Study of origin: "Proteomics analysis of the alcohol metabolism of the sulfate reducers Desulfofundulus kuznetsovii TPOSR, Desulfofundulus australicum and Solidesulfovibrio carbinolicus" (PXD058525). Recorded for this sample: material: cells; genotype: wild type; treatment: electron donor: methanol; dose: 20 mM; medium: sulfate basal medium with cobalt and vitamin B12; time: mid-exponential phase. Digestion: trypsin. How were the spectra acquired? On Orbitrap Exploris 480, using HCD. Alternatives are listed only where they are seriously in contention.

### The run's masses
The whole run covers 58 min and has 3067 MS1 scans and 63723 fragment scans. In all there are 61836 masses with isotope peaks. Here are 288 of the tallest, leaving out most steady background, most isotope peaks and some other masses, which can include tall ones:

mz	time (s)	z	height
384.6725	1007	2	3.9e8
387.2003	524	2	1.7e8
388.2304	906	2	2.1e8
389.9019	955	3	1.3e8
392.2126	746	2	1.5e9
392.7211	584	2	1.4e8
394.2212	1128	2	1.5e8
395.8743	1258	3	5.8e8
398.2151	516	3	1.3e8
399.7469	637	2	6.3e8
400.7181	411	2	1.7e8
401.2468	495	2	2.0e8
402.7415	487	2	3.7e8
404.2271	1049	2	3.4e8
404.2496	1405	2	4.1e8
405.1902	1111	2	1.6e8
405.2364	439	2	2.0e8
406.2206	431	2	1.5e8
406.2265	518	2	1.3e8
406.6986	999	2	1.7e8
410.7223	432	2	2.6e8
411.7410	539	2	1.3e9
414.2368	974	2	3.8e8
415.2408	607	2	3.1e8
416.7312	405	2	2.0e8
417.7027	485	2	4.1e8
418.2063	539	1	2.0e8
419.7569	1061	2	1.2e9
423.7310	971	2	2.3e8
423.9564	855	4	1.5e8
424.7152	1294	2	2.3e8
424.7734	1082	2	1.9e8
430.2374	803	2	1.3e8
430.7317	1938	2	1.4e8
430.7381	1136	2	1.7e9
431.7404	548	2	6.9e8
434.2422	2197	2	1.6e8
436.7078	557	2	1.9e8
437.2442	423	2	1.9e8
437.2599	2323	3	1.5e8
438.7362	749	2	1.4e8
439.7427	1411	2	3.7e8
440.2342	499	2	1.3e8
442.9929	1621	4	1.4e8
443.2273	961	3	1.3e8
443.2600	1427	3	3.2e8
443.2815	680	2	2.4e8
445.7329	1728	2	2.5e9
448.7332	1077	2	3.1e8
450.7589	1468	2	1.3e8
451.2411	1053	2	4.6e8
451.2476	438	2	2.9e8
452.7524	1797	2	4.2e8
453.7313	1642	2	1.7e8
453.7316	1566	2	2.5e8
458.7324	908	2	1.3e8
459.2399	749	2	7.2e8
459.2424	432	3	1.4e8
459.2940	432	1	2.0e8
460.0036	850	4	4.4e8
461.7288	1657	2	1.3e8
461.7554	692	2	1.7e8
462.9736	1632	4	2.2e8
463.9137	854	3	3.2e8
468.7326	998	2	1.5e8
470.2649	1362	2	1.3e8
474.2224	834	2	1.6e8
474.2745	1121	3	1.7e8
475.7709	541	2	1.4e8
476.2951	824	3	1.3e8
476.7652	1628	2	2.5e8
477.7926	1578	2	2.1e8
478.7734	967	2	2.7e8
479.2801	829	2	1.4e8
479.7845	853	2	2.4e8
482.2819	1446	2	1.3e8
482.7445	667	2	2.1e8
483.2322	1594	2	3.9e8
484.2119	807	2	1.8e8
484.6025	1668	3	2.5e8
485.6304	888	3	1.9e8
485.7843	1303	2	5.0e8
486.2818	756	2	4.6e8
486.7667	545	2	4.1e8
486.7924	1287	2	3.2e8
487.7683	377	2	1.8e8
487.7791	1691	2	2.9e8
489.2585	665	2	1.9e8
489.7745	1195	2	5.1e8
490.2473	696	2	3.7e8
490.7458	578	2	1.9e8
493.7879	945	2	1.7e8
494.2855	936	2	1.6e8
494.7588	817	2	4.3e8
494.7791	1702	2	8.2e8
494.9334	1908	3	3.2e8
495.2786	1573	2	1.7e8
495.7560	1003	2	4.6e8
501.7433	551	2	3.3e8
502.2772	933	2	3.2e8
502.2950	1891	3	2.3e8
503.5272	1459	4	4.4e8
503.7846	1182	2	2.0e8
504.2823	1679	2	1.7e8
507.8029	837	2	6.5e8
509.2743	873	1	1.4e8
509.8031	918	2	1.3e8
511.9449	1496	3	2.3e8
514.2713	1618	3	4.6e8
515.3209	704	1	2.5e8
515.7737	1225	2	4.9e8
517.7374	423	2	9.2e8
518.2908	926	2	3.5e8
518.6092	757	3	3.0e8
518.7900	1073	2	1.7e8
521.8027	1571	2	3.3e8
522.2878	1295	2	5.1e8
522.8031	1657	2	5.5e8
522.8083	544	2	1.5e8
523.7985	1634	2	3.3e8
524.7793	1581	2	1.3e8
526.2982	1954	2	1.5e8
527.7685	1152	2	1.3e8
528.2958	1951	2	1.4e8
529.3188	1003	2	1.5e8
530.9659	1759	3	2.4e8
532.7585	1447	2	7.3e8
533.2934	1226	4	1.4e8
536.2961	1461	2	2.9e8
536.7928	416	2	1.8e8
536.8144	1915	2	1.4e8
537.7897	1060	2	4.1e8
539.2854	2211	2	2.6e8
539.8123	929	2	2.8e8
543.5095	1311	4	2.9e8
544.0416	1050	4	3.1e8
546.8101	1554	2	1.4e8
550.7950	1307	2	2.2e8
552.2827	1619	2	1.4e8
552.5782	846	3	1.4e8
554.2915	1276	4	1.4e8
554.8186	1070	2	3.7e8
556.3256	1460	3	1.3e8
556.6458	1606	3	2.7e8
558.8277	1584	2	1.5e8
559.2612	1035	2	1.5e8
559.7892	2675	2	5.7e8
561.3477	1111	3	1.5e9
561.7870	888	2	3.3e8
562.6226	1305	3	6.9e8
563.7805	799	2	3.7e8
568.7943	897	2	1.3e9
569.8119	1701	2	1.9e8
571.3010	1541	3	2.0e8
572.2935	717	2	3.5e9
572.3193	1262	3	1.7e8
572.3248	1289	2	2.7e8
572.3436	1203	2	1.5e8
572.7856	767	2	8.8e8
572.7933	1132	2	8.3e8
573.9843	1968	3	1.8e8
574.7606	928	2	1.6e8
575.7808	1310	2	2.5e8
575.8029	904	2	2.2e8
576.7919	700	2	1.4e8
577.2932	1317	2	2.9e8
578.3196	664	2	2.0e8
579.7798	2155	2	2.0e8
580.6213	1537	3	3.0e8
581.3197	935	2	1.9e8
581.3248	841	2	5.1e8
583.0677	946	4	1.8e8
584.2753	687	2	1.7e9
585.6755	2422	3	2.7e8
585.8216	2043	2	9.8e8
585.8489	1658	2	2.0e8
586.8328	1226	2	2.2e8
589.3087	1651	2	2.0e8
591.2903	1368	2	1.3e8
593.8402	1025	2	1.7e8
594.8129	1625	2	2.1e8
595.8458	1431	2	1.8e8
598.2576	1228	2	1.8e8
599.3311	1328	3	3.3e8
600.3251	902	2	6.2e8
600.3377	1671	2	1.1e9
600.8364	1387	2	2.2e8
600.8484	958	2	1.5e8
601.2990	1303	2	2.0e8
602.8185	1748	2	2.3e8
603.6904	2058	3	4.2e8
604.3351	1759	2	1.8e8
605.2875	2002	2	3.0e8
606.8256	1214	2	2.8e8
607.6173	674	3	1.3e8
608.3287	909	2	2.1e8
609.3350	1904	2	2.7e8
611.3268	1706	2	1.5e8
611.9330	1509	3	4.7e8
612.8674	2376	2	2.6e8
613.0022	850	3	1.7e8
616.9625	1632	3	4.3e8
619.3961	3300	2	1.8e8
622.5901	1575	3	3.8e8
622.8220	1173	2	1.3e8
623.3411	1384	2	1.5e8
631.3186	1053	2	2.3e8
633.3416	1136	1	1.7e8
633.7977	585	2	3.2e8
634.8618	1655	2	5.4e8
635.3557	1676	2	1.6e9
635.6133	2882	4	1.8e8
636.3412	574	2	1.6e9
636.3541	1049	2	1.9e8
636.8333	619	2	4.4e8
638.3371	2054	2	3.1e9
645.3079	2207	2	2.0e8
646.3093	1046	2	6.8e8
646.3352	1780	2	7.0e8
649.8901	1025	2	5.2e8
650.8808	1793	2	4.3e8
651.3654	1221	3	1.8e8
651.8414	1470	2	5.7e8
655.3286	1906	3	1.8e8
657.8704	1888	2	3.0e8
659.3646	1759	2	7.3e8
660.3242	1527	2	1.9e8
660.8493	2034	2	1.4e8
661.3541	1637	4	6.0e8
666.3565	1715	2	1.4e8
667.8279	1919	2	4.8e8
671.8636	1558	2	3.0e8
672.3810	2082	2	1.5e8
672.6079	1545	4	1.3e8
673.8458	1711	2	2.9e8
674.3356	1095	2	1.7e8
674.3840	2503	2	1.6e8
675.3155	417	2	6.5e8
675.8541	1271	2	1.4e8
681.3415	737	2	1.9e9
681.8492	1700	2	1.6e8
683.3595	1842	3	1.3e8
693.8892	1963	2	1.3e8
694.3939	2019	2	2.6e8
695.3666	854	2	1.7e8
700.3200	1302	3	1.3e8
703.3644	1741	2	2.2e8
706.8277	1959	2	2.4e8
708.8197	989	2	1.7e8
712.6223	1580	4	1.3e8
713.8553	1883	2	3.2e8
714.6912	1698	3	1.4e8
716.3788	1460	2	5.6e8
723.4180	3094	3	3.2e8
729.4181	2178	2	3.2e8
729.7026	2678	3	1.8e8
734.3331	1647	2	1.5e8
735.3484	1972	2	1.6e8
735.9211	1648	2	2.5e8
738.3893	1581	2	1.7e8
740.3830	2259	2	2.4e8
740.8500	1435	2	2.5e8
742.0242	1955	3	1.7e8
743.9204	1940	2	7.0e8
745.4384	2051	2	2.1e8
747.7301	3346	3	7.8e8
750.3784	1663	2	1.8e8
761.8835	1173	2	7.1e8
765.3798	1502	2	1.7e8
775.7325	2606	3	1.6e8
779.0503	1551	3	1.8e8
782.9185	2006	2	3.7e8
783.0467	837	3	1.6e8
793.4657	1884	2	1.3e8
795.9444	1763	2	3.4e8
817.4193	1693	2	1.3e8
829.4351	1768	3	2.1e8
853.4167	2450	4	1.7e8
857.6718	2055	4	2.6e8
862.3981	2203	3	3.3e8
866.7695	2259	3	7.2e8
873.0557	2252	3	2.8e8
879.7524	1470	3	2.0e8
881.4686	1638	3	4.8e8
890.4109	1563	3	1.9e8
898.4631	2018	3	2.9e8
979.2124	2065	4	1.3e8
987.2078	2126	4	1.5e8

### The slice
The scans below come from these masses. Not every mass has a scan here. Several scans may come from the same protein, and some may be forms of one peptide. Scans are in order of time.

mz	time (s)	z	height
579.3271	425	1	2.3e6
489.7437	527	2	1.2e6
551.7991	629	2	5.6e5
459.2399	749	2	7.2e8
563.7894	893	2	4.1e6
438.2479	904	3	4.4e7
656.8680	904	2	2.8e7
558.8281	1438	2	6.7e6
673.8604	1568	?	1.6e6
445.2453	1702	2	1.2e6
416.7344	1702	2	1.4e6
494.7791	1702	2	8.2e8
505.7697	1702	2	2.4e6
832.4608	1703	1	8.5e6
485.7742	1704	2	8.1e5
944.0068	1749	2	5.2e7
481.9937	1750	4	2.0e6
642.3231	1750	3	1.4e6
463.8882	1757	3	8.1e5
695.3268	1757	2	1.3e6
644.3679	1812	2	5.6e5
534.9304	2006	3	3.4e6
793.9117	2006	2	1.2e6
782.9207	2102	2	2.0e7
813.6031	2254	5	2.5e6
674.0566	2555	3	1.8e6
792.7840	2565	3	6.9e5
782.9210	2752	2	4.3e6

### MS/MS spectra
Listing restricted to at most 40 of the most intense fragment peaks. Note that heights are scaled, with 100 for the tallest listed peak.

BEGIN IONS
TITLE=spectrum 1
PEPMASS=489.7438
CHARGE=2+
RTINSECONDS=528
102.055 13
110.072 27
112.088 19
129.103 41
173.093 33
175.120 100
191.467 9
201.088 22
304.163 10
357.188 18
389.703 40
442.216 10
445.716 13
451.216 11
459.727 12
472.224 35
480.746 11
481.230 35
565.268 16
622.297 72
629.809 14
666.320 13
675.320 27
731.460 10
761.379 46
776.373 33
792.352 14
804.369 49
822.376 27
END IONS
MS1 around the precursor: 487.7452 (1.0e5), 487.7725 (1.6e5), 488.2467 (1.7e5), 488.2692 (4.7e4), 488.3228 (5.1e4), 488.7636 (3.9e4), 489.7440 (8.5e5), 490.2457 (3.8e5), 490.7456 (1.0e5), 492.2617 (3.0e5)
Rank 1: AERGFNER
Estimated confidence: 0.80
Protein: Aldehyde ferredoxin oxidoreductase (C3Y92_00790, A0A4V0YQC8, Solidesulfovibrio carbinolicus), if the peptide is right
Fragment assignments:
175.120  y1
304.163  y2
622.297  y5
389.703  y6(2+)
201.088  b2
357.188  b3
675.320  b6
804.369  b7
761.379  y6-NH3
445.716  y7-NH3(2+)
173.093  a2
776.373  a7
481.230  precursor-NH3(2+)
102.055  imm(E)
112.088  imm(R-NH3)

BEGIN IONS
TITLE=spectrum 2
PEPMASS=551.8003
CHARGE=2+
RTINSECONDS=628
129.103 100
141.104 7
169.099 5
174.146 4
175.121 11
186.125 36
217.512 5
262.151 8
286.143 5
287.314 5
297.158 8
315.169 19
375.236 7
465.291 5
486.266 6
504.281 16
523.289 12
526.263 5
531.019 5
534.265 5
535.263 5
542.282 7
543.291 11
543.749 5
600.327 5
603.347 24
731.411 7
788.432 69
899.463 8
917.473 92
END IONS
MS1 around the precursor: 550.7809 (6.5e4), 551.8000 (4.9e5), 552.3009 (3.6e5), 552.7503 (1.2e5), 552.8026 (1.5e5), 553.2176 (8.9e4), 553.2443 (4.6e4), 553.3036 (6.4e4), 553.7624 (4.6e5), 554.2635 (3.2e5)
Rank 1: GKEGQVELSR
Estimated confidence: 0.99
Protein: Aldehyde ferredoxin oxidoreductase (C3Y92_00790, A0A4V0YQC8, Solidesulfovibrio carbinolicus)
Fragment assignments:
175.121  y1
262.151  y2
375.236  y3
504.281  y4
603.347  y5
731.411  y6
788.432  y7
917.473  y8
523.289  y9(2+)
186.125  b2
315.169  b3
486.266  y4-H2O
899.463  y8-H2O
169.099  b2-NH3
297.158  b3-H2O
543.291  precursor-NH3(2+)

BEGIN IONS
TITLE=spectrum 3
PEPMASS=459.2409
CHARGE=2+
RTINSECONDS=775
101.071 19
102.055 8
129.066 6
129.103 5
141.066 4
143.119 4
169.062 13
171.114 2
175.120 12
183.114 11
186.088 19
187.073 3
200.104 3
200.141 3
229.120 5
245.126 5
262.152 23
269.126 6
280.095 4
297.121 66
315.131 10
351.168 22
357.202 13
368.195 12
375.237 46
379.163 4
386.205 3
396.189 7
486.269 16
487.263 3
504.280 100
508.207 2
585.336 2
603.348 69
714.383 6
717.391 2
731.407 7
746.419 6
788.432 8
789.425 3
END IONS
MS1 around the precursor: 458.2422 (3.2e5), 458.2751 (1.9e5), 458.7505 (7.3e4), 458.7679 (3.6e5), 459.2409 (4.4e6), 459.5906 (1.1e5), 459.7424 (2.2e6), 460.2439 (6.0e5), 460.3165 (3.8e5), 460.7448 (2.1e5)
Relative to scan 2, the neutral mass is about 185.12 Da lighter. The peaks in common include that scan's y1, y2, y3, y4, y5, y6 and y7.
Rank 1: EGQVELSR
Estimated confidence: 0.99
Protein: Aldehyde ferredoxin oxidoreductase (C3Y92_00790, A0A4V0YQC8, Solidesulfovibrio carbinolicus)
Fragment assignments:
175.120  y1
262.152  y2
375.237  y3
504.280  y4
603.348  y5
731.407  y6
788.432  y7
187.073  b2
315.131  b3
245.126  y2-NH3
486.269  y4-H2O
585.336  y5-H2O
714.383  y6-NH3
357.202  y6-H2O(2+)
386.205  y7-NH3(2+)
169.062  b2-H2O
297.121  b3-H2O
396.189  b4-H2O
102.055  a1
186.088  GQ internal
229.120  VE internal
101.071  imm(Q)

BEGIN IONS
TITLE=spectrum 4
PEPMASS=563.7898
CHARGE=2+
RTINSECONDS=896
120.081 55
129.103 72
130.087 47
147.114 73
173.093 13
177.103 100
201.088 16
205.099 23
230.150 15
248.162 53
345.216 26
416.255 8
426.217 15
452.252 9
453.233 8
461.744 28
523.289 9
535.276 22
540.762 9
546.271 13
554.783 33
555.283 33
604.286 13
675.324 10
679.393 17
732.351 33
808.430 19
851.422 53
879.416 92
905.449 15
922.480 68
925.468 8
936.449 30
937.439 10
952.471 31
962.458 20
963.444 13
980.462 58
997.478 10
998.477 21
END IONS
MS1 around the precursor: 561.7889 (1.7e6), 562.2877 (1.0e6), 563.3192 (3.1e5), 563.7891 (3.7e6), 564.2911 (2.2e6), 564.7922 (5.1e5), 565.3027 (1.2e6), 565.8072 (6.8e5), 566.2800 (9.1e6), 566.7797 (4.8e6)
Rank 1: GFNERAGFTK
Estimated confidence: 0.99
Protein: Aldehyde ferredoxin oxidoreductase (C3Y92_00790, A0A4V0YQC8, Solidesulfovibrio carbinolicus)
Fragment assignments:
147.114  y1
248.162  y2
452.252  y4
523.289  y5
679.393  y6
808.430  y7
922.480  y8
461.744  y8(2+)
535.276  y9(2+)
205.099  b2
604.286  b5
675.324  b6
732.351  b7
879.416  b8
980.462  b9
129.103  y1-H2O
130.087  y1-NH3
230.150  y2-H2O
905.449  y8-NH3
453.233  y8-NH3(2+)
962.458  b9-H2O
963.444  b9-NH3
177.103  a2
851.422  a8
952.471  a9
554.783  precursor-H2O(2+)
120.081  imm(F)
555.283  precursor-H2O(2+) 13C

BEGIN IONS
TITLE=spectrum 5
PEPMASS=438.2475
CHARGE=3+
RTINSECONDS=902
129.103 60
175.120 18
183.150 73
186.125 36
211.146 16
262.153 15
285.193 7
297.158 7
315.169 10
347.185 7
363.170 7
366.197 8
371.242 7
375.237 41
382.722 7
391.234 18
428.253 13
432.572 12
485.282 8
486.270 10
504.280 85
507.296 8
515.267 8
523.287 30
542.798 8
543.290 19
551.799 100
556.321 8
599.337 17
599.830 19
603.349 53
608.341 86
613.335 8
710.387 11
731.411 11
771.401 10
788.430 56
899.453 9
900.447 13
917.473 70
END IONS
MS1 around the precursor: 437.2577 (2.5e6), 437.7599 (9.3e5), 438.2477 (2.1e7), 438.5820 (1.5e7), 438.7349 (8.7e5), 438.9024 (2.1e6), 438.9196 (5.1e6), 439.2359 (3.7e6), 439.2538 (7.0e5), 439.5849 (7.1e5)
Relative to scan 2, this peptide measures about 210.13 Da heavier. Shared peaks include that scan's y2, y3, y4, y5, y6, y7, y8 and y9(2+).
Rank 1: PLGKEGQVELSR
Estimated confidence: 0.99
Protein: Aldehyde ferredoxin oxidoreductase (C3Y92_00790, A0A4V0YQC8, Solidesulfovibrio carbinolicus)
Fragment assignments:
175.120  y1
262.153  y2
375.237  y3
504.280  y4
603.349  y5
731.411  y6
788.430  y7
917.473  y8
523.287  y9(2+)
551.799  y10(2+)
608.341  y11(2+)
211.146  b2
710.387  b7
486.270  y4-H2O
771.401  y7-NH3
900.447  y8-NH3
542.798  y10-H2O(2+)
543.290  y10-NH3(2+)
599.337  y11-H2O(2+)
599.830  y11-NH3(2+)
507.296  b5-H2O
347.185  b7-NH3(2+)
183.150  a2
432.572  precursor-NH3(3+)
186.125  GK internal
297.158  GKE-H2O internal
315.169  GKE internal
428.253  LGKE internal

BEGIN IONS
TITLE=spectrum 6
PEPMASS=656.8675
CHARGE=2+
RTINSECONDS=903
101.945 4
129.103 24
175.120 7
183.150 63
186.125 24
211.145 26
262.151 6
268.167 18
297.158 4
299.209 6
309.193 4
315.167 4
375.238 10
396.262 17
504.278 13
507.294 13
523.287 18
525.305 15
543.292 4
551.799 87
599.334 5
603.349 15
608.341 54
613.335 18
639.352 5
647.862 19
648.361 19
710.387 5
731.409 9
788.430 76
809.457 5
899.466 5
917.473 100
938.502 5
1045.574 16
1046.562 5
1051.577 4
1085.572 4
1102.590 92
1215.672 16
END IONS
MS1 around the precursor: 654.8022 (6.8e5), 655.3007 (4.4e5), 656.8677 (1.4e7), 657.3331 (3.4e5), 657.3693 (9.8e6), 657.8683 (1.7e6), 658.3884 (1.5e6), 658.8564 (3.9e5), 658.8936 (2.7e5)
The same neutral mass as scan 5, at another charge and at about the same time. The peaks in common include that scan's y4, y5, y6, y7, y8, y9(2+), y10(2+) and y11(2+).
Rank 1: PLGKEGQVELSR
Estimated confidence: 0.99
Protein: Aldehyde ferredoxin oxidoreductase (C3Y92_00790, A0A4V0YQC8, Solidesulfovibrio carbinolicus)
Fragment assignments:
175.120  y1
262.151  y2
375.238  y3
504.278  y4
603.349  y5
731.409  y6
788.430  y7
917.473  y8
1045.574  y9
523.287  y9(2+)
1102.590  y10
551.799  y10(2+)
1215.672  y11
608.341  y11(2+)
211.145  b2
268.167  b3
396.262  b4
525.305  b5
710.387  b7
809.457  b8
938.502  b9
1051.577  b10
899.466  y8-H2O
1085.572  y10-NH3
599.334  y11-H2O(2+)
507.294  b5-H2O
183.150  a2
647.862  precursor-H2O(2+)
648.361  precursor-NH3(2+)
186.125  GK internal
297.158  GKE-H2O internal
299.209  LGK internal
315.167  GKE internal

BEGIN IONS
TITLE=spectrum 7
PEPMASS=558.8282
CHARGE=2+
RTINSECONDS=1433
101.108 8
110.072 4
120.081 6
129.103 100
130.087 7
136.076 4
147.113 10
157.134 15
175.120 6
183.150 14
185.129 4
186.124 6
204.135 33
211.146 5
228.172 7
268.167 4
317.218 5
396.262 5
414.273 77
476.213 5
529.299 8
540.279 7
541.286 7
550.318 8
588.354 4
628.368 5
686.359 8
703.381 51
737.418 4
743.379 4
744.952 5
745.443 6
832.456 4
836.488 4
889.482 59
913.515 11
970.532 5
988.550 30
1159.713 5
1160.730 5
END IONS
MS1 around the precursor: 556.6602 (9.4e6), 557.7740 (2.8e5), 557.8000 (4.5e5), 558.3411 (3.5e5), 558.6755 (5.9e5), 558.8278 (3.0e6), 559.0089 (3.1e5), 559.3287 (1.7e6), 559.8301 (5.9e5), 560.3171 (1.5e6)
Rank 1: KVGGFVDPLGK
Estimated confidence: 0.99
Protein: Aldehyde ferredoxin oxidoreductase (C3Y92_00790, A0A4V0YQC8, Solidesulfovibrio carbinolicus)
Fragment assignments:
147.113  y1
204.135  y2
317.218  y3
414.273  y4
529.299  y5
628.368  y6
832.456  y8
889.482  y9
988.550  y10
228.172  b2
588.354  b6
703.381  b7
913.515  b9
970.532  b10
129.103  y1-H2O
130.087  y1-NH3
186.124  y2-H2O
396.262  y4-H2O
211.146  b2-NH3
268.167  b3-NH3
686.359  b7-NH3
101.108  a1
550.318  precursor-NH3(2+)
120.081  imm(F)

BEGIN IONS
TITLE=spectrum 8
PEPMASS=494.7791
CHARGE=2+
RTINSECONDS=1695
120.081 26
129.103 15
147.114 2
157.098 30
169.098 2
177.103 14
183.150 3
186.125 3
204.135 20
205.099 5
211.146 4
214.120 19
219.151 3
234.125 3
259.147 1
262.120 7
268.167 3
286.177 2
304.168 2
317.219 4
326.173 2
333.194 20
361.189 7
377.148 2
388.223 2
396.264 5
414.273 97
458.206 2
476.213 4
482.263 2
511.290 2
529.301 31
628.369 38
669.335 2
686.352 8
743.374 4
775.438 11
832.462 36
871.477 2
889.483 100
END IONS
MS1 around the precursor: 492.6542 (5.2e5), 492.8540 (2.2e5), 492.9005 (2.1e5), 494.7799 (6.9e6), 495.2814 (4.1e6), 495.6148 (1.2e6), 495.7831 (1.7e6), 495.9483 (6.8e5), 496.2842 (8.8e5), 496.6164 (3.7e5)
Relative to scan 7, this peptide measures about 128.10 Da lighter. Shared peaks include scan 7's y1, y2, y3, y4, y5, y6, y8 and y9.
Rank 1: VGGFVDPLGK
Estimated confidence: 0.99
Protein: Aldehyde ferredoxin oxidoreductase (C3Y92_00790, A0A4V0YQC8, Solidesulfovibrio carbinolicus)
Fragment assignments:
147.114  y1
204.135  y2
317.219  y3
414.273  y4
529.301  y5
628.369  y6
775.438  y7
388.223  y7(2+)
832.462  y8
889.483  y9
157.098  b2
214.120  b3
361.189  b4
396.264  y4-H2O
511.290  y5-H2O
871.477  y9-H2O
129.103  a2
186.125  a3
333.194  a4
177.103  GF-CO internal
183.150  PL-CO internal
205.099  GF internal
211.146  PL internal
262.120  GGF internal
268.167  PLG internal
304.168  GFV internal
326.173  DPL internal
120.081  imm(F)

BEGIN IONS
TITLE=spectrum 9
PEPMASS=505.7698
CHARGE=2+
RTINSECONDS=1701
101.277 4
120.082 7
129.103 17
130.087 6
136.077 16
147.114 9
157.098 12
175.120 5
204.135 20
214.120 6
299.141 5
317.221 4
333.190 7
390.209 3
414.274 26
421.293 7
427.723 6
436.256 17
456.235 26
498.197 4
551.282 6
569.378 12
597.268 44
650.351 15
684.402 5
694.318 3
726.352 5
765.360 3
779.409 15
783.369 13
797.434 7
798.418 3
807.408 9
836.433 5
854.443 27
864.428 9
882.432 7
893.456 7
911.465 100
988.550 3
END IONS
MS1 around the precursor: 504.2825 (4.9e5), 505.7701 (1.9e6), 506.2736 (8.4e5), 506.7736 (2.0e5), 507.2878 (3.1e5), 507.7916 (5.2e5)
Relative to scan 8, the neutral mass is about 21.98 Da heavier. Recurring here: scan 8's b2, b3, y1, y2, y3 and y4. Moved by the same mass: that scan's y5 to 551.282, y6 to 650.351, y8 to 854.443, y9 to 911.465.
Rank 1: VGGFVDPLGK with a sodium ion in place of a proton (+21.982 Da); the site is not settled
Estimated confidence: 0.90
Protein: Aldehyde ferredoxin oxidoreductase (C3Y92_00790, A0A4V0YQC8, Solidesulfovibrio carbinolicus)
Fragment assignments:
147.114  y1
204.135  y2
317.221  y3
414.274  y4
551.282  y5
650.351  y6
854.443  y8
427.723  y8(2+)
911.465  y9
456.235  y9(2+)
157.098  b2
214.120  b3
597.268  b6
694.318  b7
807.408  b8
864.428  b9
130.087  y1-NH3
779.409  y7-H2O
390.209  y7-H2O(2+)
836.433  y8-H2O
893.456  y9-H2O
129.103  a2
120.082  imm(F)

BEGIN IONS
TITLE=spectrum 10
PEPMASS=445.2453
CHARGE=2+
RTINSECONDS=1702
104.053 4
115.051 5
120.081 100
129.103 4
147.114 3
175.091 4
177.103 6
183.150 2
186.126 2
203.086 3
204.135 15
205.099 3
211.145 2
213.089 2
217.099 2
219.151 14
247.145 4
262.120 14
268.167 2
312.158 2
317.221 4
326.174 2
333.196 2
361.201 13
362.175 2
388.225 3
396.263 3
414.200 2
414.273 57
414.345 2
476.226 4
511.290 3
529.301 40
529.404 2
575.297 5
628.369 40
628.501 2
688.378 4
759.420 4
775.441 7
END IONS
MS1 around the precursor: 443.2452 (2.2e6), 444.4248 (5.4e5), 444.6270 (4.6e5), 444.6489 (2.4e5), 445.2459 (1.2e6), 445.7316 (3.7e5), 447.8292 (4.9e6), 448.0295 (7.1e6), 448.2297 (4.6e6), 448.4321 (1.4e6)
Relative to scan 8, the neutral mass is about 99.07 Da lighter. The peaks in common include scan 8's y1, y2, y3, y4, y5, y6, y7 and y7(2+). Moved by the same mass: that scan's b3 to 115.051 (b2 here), b4 to 262.120 (b3 here).
Rank 1: GGFVDPLGK
Estimated confidence: 0.99
Protein: Aldehyde ferredoxin oxidoreductase (C3Y92_00790, A0A4V0YQC8, Solidesulfovibrio carbinolicus)
Fragment assignments:
147.114  y1
204.135  y2
317.221  y3
414.273  y4
529.301  y5
628.369  y6
775.441  y7
388.225  y7(2+)
115.051  b2
262.120  b3
129.103  y1-H2O
186.126  y2-H2O
396.263  y4-H2O
511.290  y5-H2O
177.103  GF-CO internal
183.150  PL-CO internal
205.099  GF internal
211.145  PL internal
213.089  DP internal
219.151  FV-CO internal
247.145  FV internal
268.167  PLG internal
312.158  VDP internal
326.174  DPL internal
362.175  FVD internal
120.081  imm(F)

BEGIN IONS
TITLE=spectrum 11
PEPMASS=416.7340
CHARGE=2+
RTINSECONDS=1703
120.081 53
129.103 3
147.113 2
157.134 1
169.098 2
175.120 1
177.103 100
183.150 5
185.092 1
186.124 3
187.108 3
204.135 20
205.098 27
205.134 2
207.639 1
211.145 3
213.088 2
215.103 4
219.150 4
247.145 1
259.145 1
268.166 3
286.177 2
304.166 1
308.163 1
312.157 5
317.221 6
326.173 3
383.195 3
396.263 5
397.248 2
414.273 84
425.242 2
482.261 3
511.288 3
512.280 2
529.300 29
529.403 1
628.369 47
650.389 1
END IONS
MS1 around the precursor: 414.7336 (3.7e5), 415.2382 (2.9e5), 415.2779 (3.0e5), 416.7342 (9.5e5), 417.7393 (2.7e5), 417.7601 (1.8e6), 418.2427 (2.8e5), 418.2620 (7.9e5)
Relative to scan 10, this peptide measures about 57.02 Da lighter. The peaks in common include scan 10's y1, y2, y3, y4, y5 and y6. Moved by the same mass: scan 10's b3 to 205.098 (b2 here).
Rank 1: GFVDPLGK
Estimated confidence: 0.99
Protein: Aldehyde ferredoxin oxidoreductase (C3Y92_00790, A0A4V0YQC8, Solidesulfovibrio carbinolicus)
Fragment assignments:
147.113  y1
204.135  y2
317.221  y3
414.273  y4
207.639  y4(2+)
529.300  y5
628.369  y6
205.098  b2
304.166  b3
129.103  y1-H2O
186.124  y2-H2O
187.108  y2-NH3
396.263  y4-H2O
397.248  y4-NH3
511.288  y5-H2O
177.103  a2
183.150  PL-CO internal
185.092  DP-CO internal
211.145  PL internal
213.088  DP internal
215.103  VD internal
219.150  FV-CO internal
247.145  FV internal
268.166  PLG internal
312.157  VDP internal
326.173  DPL internal
383.195  DPLG internal
425.242  VDPL internal
120.081  imm(F)

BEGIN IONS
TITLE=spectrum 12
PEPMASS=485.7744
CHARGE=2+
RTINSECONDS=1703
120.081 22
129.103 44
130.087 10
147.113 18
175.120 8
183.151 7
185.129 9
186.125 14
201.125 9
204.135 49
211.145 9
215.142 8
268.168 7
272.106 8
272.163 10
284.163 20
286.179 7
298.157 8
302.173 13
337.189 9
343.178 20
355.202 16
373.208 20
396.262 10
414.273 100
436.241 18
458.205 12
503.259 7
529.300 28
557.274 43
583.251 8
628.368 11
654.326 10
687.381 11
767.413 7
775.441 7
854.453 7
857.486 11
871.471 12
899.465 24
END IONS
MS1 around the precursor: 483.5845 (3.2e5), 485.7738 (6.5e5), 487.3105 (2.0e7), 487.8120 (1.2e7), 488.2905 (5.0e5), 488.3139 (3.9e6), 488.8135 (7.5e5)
Rank 1: unknown

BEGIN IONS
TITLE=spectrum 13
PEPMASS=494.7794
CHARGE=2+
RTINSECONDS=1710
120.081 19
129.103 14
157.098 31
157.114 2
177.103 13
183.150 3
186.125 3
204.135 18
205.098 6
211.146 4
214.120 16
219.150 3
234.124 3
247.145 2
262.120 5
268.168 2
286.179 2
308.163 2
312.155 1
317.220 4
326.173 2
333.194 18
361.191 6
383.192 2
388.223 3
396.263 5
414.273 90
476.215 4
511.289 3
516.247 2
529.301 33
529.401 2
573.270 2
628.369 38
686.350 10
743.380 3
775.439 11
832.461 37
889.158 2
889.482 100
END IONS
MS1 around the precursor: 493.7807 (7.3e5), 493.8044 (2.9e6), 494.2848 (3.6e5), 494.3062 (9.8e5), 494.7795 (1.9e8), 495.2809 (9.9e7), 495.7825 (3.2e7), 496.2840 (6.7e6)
Same precursor as scan 8 and at about the same time. The peaks in common include that scan's y3, y4, y5, y6, y7, y7(2+), y8 and y9.
Rank 1: VGGFVDPLGK
Estimated confidence: 0.99
Protein: Aldehyde ferredoxin oxidoreductase (C3Y92_00790, A0A4V0YQC8, Solidesulfovibrio carbinolicus)
Fragment assignments:
204.135  y2
317.220  y3
414.273  y4
529.301  y5
628.369  y6
775.439  y7
388.223  y7(2+)
832.461  y8
889.482  y9
157.098  b2
214.120  b3
361.191  b4
396.263  y4-H2O
511.289  y5-H2O
129.103  a2
186.125  a3
333.194  a4
177.103  GF-CO internal
183.150  PL-CO internal
205.098  GF internal
211.146  PL internal
219.150  FV-CO internal
247.145  FV internal
262.120  GGF internal
268.168  PLG internal
312.155  VDP internal
326.173  DPL internal
383.192  DPLG internal
120.081  imm(F)

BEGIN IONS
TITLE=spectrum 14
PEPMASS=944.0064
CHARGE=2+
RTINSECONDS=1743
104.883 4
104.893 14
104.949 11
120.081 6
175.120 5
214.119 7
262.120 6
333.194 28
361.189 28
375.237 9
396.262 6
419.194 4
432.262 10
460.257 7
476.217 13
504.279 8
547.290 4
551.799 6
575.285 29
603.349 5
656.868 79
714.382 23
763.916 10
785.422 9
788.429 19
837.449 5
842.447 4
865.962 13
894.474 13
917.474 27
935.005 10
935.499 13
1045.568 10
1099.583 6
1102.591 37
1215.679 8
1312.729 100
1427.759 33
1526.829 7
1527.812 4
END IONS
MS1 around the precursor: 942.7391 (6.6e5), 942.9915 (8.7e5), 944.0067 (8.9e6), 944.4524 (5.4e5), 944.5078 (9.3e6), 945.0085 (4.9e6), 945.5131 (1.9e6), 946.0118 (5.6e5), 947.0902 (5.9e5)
Relative to scan 5, this peptide measures about 574.28 Da heavier. The peaks in common include that scan's y1, y3, y4, y5, y7, y8 and y10(2+). Moved by the same mass: scan 5's b2 to 785.422 (b8 here).
Rank 1: VGGFVDPLGKEGQVELSR
Estimated confidence: 0.99
Protein: Aldehyde ferredoxin oxidoreductase (C3Y92_00790, A0A4V0YQC8, Solidesulfovibrio carbinolicus)
Fragment assignments:
175.120  y1
375.237  y3
504.279  y4
603.349  y5
788.429  y7
917.474  y8
1045.568  y9
1102.591  y10
551.799  y10(2+)
1215.679  y11
1312.729  y12
656.868  y12(2+)
1427.759  y13
714.382  y13(2+)
1526.829  y14
763.916  y14(2+)
837.449  y15(2+)
865.962  y16(2+)
894.474  y17(2+)
214.119  b3
361.189  b4
460.257  b5
575.285  b6
785.422  b8
842.447  b9
1099.583  b11
333.194  a4
432.262  a5
547.290  a6
935.005  precursor-H2O(2+)
935.499  precursor-NH3(2+)
262.120  GGF internal
396.262  PLGK internal
419.194  GFVD internal
120.081  imm(F)

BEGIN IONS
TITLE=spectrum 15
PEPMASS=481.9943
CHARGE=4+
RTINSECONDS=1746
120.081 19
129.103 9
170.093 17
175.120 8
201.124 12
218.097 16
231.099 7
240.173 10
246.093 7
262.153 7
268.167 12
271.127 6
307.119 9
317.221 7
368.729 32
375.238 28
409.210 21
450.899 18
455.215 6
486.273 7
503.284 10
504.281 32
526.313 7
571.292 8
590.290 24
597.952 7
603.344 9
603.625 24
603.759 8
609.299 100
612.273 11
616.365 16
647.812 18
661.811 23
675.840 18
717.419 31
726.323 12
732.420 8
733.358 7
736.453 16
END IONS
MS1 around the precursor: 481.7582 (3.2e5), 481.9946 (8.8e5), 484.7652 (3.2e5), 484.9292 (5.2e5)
Against scan 14, the neutral mass is about 37.95 Da heavier. Shared peaks include scan 14's y1, y3, y4 and y5. Moved by the same mass, divided by the ion's charge: scan 14's y12(2+) to 675.840, y13(2+) to 733.358.
Rank 1: VGGFVDPLGKEGQVELSR with a calcium ion in place of two protons (+37.947 Da) (unlocalised)
Estimated confidence: 0.90
Protein: Aldehyde ferredoxin oxidoreductase (C3Y92_00790, A0A4V0YQC8, Solidesulfovibrio carbinolicus)
Fragment assignments:
175.120  y1
262.153  y2
375.238  y3
504.281  y4
603.344  y5
675.840  y12(2+)
450.899  y12(3+)
733.358  y13(2+)
571.292  y15(3+)
590.290  y16(3+)
609.299  y17(3+)
661.811  b13(2+)
486.273  y4-H2O
129.103  a2
201.124  LS internal
268.167  PLG internal
120.081  imm(F)

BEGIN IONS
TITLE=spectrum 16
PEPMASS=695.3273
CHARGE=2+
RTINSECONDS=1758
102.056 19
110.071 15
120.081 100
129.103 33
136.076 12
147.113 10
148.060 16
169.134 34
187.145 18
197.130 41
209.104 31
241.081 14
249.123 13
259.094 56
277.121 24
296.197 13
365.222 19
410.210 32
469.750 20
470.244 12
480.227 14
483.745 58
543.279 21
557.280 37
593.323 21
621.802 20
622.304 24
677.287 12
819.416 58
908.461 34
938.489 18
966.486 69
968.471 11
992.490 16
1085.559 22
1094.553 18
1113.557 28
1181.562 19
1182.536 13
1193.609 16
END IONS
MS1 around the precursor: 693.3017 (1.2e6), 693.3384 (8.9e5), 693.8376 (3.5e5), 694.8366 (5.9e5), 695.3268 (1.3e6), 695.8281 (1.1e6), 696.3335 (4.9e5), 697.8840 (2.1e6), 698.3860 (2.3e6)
Rank 1: AHDRLPEFFEE
Estimated confidence: 0.99
Protein: Aldehyde ferredoxin oxidoreductase (C3Y92_00790, A0A4V0YQC8, Solidesulfovibrio carbinolicus)
Fragment assignments:
148.060  y1
1181.562  y9
209.104  b2
480.227  b4
593.323  b5
819.416  b7
410.210  b7(2+)
966.486  b8
483.745  b8(2+)
1113.557  b9
557.280  b9(2+)
621.802  b10(2+)
259.094  y2-H2O
938.489  a8
1085.559  a9
249.123  EF-CO internal
277.121  EF internal
102.056  imm(E)
110.071  imm(H)
120.081  imm(F)
622.304  b10(2+) 13C

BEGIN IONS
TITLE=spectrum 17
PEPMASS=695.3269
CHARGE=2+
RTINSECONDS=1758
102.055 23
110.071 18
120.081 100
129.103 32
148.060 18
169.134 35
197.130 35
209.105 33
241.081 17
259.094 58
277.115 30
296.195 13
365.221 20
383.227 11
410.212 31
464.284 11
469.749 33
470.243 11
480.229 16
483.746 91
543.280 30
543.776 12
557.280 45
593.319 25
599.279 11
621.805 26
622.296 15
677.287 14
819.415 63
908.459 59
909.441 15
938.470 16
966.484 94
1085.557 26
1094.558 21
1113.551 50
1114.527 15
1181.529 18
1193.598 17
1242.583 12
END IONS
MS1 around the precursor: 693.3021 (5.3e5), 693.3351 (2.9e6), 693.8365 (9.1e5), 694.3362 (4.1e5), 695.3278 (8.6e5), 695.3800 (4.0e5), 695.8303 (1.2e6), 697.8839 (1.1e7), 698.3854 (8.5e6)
The same precursor as scan 16 and at about the same time. Shared peaks include that scan's b7, b7(2+), b8, b8(2+), b9, b9(2+), b10(2+) and y1.
Rank 1: AHDRLPEFFEE
Estimated confidence: 0.99
Protein: Aldehyde ferredoxin oxidoreductase (C3Y92_00790, A0A4V0YQC8, Solidesulfovibrio carbinolicus)
Fragment assignments:
148.060  y1
209.105  b2
480.229  b4
593.319  b5
819.415  b7
410.212  b7(2+)
966.484  b8
483.746  b8(2+)
1113.551  b9
557.280  b9(2+)
1242.583  b10
621.805  b10(2+)
259.094  y2-H2O
1085.557  a9
102.055  imm(E)
110.071  imm(H)
120.081  imm(F)

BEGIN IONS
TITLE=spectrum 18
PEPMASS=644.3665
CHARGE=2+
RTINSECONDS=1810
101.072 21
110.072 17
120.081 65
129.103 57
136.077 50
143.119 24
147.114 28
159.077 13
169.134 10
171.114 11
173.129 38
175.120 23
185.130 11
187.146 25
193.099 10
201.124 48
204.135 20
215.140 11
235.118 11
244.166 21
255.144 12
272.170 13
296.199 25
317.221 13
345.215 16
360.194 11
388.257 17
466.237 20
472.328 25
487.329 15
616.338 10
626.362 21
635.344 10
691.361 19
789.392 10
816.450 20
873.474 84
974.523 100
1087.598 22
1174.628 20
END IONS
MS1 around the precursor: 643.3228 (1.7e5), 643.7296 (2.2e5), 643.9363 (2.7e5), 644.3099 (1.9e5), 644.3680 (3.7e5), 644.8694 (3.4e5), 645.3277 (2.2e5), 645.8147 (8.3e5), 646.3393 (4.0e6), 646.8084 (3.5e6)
Rank 1: LSLTGDDVVALGK
Estimated confidence: 0.99
Protein: Aldehyde ferredoxin oxidoreductase (C3Y92_00790, A0A4V0YQC8, Solidesulfovibrio carbinolicus)
Fragment assignments:
147.114  y1
204.135  y2
317.221  y3
388.257  y4
487.329  y5
816.450  y8
873.474  y9
974.523  y10
1087.598  y11
1174.628  y12
201.124  b2
129.103  y1-H2O
296.199  b3-H2O
173.129  a2
143.119  VA-CO internal
159.077  TG internal
171.114  VA internal
185.130  AL internal
187.146  LT-CO internal
215.140  LT internal

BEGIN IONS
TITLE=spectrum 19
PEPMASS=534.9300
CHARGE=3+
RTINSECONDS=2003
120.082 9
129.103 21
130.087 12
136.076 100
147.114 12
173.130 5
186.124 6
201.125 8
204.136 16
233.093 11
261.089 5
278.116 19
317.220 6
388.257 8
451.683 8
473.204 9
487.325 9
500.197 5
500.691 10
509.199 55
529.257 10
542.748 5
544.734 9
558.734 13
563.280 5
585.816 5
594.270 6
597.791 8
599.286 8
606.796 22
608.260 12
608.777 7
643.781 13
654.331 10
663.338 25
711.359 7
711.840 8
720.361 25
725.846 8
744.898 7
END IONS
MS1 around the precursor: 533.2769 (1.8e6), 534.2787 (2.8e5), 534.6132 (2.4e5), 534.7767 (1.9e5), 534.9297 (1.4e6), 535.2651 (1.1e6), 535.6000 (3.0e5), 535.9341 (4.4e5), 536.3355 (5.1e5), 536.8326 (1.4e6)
Compared with scan 18, the neutral mass is about 315.05 Da heavier. The peaks in common include scan 18's y1, y2, y3, y4 and y5.
Rank 1: YNLSLTGDDVVALGK and a calcium ion in place of two protons (+37.947 Da), position not fixed by the fragments
Estimated confidence: 0.90
Protein: Aldehyde ferredoxin oxidoreductase (C3Y92_00790, A0A4V0YQC8, Solidesulfovibrio carbinolicus)
Fragment assignments:
147.114  y1
204.136  y2
317.220  y3
388.257  y4
487.325  y5
563.280  y11(2+)
606.796  y12(2+)
663.338  y13(2+)
720.361  y14(2+)
278.116  b2
129.103  y1-H2O
130.087  y1-NH3
186.124  y2-H2O
597.791  y12-H2O(2+)
654.331  y13-H2O(2+)
711.359  y14-H2O(2+)
711.840  y14-NH3(2+)
261.089  b2-NH3
529.257  precursor-NH3(3+)
173.130  LS-CO internal
201.125  LS internal
136.076  imm(Y)

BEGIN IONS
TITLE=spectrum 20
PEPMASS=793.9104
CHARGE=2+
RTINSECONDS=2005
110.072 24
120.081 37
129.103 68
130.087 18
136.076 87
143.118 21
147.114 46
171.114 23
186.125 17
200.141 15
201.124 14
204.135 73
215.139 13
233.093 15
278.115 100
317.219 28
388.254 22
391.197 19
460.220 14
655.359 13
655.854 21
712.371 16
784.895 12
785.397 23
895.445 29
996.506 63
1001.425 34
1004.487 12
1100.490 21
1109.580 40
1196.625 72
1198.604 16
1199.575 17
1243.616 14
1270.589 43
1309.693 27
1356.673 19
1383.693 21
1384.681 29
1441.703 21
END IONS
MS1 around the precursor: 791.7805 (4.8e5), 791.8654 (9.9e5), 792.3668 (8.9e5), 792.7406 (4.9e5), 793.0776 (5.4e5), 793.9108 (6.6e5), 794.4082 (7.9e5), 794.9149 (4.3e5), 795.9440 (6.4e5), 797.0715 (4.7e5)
Against scan 19, this peptide measures about 15.96 Da lighter. Shared peaks include that scan's b2, y1, y2, y3 and y4. Shifted by that mass, divided by the ion's charge: that scan's y13(2+) to 655.359, y14(2+) to 712.371.
Rank 1: YNLSLTGDDVVALGK with a sodium ion in place of a proton (+21.982 Da); the site is not settled
Estimated confidence: 0.90
Protein: Aldehyde ferredoxin oxidoreductase (C3Y92_00790, A0A4V0YQC8, Solidesulfovibrio carbinolicus)
Fragment assignments:
147.114  y1
204.135  y2
317.219  y3
388.254  y4
895.445  y9
996.506  y10
1109.580  y11
1196.625  y12
1309.693  y13
655.359  y13(2+)
712.371  y14(2+)
278.115  b2
391.197  b3
1001.425  b9
1100.490  b10
1199.575  b11
1270.589  b12
1383.693  b13
129.103  y1-H2O
130.087  y1-NH3
186.125  y2-H2O
460.220  b4-H2O
784.895  precursor-H2O(2+)
785.397  precursor-NH3(2+)
143.118  VA-CO internal
171.114  VA internal
201.124  LS internal
215.139  LT internal
136.076  imm(Y)

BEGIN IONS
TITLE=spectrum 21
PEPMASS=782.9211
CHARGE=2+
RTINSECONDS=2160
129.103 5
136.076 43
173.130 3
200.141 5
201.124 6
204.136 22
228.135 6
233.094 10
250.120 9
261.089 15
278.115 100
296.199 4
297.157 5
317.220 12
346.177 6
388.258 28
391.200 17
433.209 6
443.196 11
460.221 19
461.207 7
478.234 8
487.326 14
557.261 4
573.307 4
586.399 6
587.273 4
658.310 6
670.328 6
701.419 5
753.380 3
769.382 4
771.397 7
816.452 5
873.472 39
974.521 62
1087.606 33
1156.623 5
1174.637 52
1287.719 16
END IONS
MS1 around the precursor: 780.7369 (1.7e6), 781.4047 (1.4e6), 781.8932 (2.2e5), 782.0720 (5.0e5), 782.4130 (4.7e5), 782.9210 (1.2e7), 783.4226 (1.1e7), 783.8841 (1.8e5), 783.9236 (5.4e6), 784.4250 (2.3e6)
Against scan 20, this peptide measures about 21.98 Da lighter. Recurring here: scan 20's b2, b3, y2, y3 and y4. Shifted by that mass: that scan's y9 to 873.472, y10 to 974.521, y11 to 1087.606, y12 to 1174.637, y13 to 1287.719.
Rank 1: YNLSLTGDDVVALGK
Estimated confidence: 0.99
Protein: Aldehyde ferredoxin oxidoreductase (C3Y92_00790, A0A4V0YQC8, Solidesulfovibrio carbinolicus)
Fragment assignments:
204.136  y2
317.220  y3
388.258  y4
487.326  y5
586.399  y6
701.419  y7
816.452  y8
873.472  y9
974.521  y10
1087.606  y11
1174.637  y12
1287.719  y13
278.115  b2
391.200  b3
478.234  b4
129.103  y1-H2O
1156.623  y12-H2O
261.089  b2-NH3
460.221  b4-H2O
461.207  b4-NH3
573.307  b5-H2O
250.120  a2
173.130  LS-CO internal
200.141  NL-CO internal
201.124  LS internal
228.135  NL internal
136.076  imm(Y)

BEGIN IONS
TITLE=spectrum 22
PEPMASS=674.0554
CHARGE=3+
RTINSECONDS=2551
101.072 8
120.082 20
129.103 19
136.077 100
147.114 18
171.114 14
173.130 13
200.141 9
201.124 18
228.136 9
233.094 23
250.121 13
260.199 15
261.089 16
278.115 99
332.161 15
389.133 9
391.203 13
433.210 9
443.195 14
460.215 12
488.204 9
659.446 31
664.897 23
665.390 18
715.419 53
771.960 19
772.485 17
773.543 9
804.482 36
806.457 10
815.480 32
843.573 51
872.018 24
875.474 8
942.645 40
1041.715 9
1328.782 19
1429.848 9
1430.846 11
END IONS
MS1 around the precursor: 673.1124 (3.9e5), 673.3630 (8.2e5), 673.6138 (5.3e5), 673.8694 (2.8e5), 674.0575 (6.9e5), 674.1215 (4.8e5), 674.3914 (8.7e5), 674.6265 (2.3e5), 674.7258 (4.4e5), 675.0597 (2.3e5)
Compared with scan 21, this peptide measures about 455.32 Da heavier. Shared peaks include that scan's b2 and b3. Moved by the same mass: that scan's y2 to 659.446 (y6 here), y4 to 843.573 (y8 here), y5 to 942.645 (y9 here), y6 to 1041.715 (y10 here), y9 to 1328.782 (y13 here).
Rank 1: YNLSLTGDDVVALGKTILK
Estimated confidence: 0.99
Protein: Aldehyde ferredoxin oxidoreductase (C3Y92_00790, A0A4V0YQC8, Solidesulfovibrio carbinolicus)
Fragment assignments:
147.114  y1
260.199  y2
659.446  y6
843.573  y8
942.645  y9
1041.715  y10
1328.782  y13
664.897  y13(2+)
1429.848  y14
715.419  y14(2+)
771.960  y15(2+)
815.480  y16(2+)
872.018  y17(2+)
278.115  b2
391.203  b3
129.103  y1-H2O
806.457  y16-H2O(2+)
261.089  b2-NH3
460.215  b4-H2O
250.121  a2
171.114  VA internal
173.130  LS-CO internal
200.141  NL-CO internal
201.124  LS internal
228.136  NL internal
389.133  TGDD internal
136.077  imm(Y)
1430.846  y14 13C

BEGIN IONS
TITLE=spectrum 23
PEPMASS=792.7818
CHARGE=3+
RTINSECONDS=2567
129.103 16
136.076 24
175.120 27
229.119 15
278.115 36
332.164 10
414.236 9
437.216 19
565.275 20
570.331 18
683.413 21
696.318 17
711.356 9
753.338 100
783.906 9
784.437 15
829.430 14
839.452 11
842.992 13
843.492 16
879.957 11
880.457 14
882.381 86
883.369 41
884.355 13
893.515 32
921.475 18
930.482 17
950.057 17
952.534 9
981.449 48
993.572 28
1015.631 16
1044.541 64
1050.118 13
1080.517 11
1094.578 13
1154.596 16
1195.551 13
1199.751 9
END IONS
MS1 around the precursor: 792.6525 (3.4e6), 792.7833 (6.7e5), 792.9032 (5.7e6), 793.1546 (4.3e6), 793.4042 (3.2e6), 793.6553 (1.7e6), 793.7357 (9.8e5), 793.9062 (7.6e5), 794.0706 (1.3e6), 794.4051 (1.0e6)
Relative to scan 22, the neutral mass is about 356.18 Da heavier. Shared peaks include that scan's b2. Moved by the same mass, divided by the ion's charge: scan 22's y6 to 1015.631 (y9 here), y8 to 1199.751 (y11 here), y13(2+) to 842.992 (y16(2+) here), y14(2+) to 893.515 (y17(2+) here), y15(2+) to 950.057 (y18(2+) here).
Rank 1: YNLSLTGDDVVALGKTILKAER
Estimated confidence: 0.90
Protein: Aldehyde ferredoxin oxidoreductase (C3Y92_00790, A0A4V0YQC8, Solidesulfovibrio carbinolicus)
Fragment assignments:
175.120  y1
1015.631  y9
1199.751  y11
842.992  y16(2+)
893.515  y17(2+)
950.057  y18(2+)
993.572  y19(2+)
1050.118  y20(2+)
278.115  b2
136.076  imm(Y)
843.492  y16(2+) 13C
Likely co-fragmented peptide: VGKEGVITVEEAKGMETTLDVVEGMQFDR/4 at m/z 792.65, with b4 414.236, y3 437.216, y4 565.275, b6 570.331, b7 683.413, y5 696.318, y6 753.338, y7 882.381, y8 981.449, y9 1080.517, y10 1195.551

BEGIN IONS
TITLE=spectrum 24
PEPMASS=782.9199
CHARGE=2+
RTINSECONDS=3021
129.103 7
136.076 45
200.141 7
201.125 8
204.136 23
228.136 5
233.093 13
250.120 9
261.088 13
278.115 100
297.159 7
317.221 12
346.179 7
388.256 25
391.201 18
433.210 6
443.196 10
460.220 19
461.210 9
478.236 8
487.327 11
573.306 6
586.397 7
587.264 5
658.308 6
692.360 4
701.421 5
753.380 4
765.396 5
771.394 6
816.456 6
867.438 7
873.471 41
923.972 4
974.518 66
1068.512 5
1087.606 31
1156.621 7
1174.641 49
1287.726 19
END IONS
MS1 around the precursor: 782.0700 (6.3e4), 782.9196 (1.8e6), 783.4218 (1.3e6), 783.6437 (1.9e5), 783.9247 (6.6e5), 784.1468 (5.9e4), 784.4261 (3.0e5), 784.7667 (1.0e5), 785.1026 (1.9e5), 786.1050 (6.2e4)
Same precursor as scan 21, but 14 min later. The peaks in common include scan 21's y6, y7, y8, y9, y10, y11, y12 and y13.
Rank 1: YNLSLTGDDVVALGK
Estimated confidence: 0.99
Protein: Aldehyde ferredoxin oxidoreductase (C3Y92_00790, A0A4V0YQC8, Solidesulfovibrio carbinolicus)
Fragment assignments:
204.136  y2
317.221  y3
388.256  y4
487.327  y5
586.397  y6
701.421  y7
816.456  y8
873.471  y9
974.518  y10
1087.606  y11
1174.641  y12
1287.726  y13
278.115  b2
391.201  b3
478.236  b4
692.360  b6
129.103  y1-H2O
1156.621  y12-H2O
261.088  b2-NH3
460.220  b4-H2O
461.210  b4-NH3
573.306  b5-H2O
250.120  a2
200.141  NL-CO internal
201.125  LS internal
228.136  NL internal
136.076  imm(Y)

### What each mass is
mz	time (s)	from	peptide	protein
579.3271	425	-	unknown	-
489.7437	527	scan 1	AERGFNER (uncertain)	Aldehyde ferredoxin oxidoreductase (A0A4V0YQC8), if the peptide is right
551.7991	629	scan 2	GKEGQVELSR	Aldehyde ferredoxin oxidoreductase (A0A4V0YQC8)
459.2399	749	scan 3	EGQVELSR	Aldehyde ferredoxin oxidoreductase (A0A4V0YQC8)
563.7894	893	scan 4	GFNERAGFTK	Aldehyde ferredoxin oxidoreductase (A0A4V0YQC8)
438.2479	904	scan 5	PLGKEGQVELSR	Aldehyde ferredoxin oxidoreductase (A0A4V0YQC8)
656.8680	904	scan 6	PLGKEGQVELSR	Aldehyde ferredoxin oxidoreductase (A0A4V0YQC8)
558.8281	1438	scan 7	KVGGFVDPLGK	Aldehyde ferredoxin oxidoreductase (A0A4V0YQC8)
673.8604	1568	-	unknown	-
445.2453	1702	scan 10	GGFVDPLGK	Aldehyde ferredoxin oxidoreductase (A0A4V0YQC8)
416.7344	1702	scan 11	GFVDPLGK	Aldehyde ferredoxin oxidoreductase (A0A4V0YQC8)
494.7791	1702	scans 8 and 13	VGGFVDPLGK	Aldehyde ferredoxin oxidoreductase (A0A4V0YQC8)
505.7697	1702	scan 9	VGGFVDPLGK with a sodium ion in place of a proton (+21.982 Da); the site is not settled	Aldehyde ferredoxin oxidoreductase (A0A4V0YQC8)
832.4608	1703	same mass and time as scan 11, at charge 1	GFVDPLGK	Aldehyde ferredoxin oxidoreductase (A0A4V0YQC8)
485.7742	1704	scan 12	unknown	-
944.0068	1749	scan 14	VGGFVDPLGKEGQVELSR	Aldehyde ferredoxin oxidoreductase (A0A4V0YQC8)
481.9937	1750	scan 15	VGGFVDPLGKEGQVELSR + a calcium ion in place of two protons (+37.947 Da) (site open)	Aldehyde ferredoxin oxidoreductase (A0A4V0YQC8)
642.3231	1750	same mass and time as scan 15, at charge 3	VGGFVDPLGKEGQVELSR with a calcium ion in place of two protons (+37.947 Da); the site is not settled	Aldehyde ferredoxin oxidoreductase (A0A4V0YQC8)
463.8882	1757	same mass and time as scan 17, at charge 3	AHDRLPEFFEE	Aldehyde ferredoxin oxidoreductase (A0A4V0YQC8)
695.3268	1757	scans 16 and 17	AHDRLPEFFEE	Aldehyde ferredoxin oxidoreductase (A0A4V0YQC8)
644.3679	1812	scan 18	LSLTGDDVVALGK	Aldehyde ferredoxin oxidoreductase (A0A4V0YQC8)
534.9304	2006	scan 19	YNLSLTGDDVVALGK with a calcium ion in place of two protons (+37.947 Da) (unlocalised)	Aldehyde ferredoxin oxidoreductase (A0A4V0YQC8)
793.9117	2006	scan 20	YNLSLTGDDVVALGK + a sodium ion in place of a proton (+21.982 Da) (site open)	Aldehyde ferredoxin oxidoreductase (A0A4V0YQC8)
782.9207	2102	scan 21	YNLSLTGDDVVALGK	Aldehyde ferredoxin oxidoreductase (A0A4V0YQC8)
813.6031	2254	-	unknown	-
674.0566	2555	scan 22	YNLSLTGDDVVALGKTILK	Aldehyde ferredoxin oxidoreductase (A0A4V0YQC8)
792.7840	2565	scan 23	YNLSLTGDDVVALGKTILKAER	Aldehyde ferredoxin oxidoreductase (A0A4V0YQC8)
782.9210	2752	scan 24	YNLSLTGDDVVALGK	Aldehyde ferredoxin oxidoreductase (A0A4V0YQC8)

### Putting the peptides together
- Scans 2, 3, 4, 5, 6, 7, 8, 9, 10, 11, 13, 14, 15, 16, 17, 18, 19, 20, 21, 22, 23 and 24: 14 peptides of Aldehyde ferredoxin oxidoreductase (C3Y92_00790, A0A4V0YQC8, Solidesulfovibrio carbinolicus). These scans cover residues 453-471 and 511-553 of its 575 residues. Scan 1 may belong here too.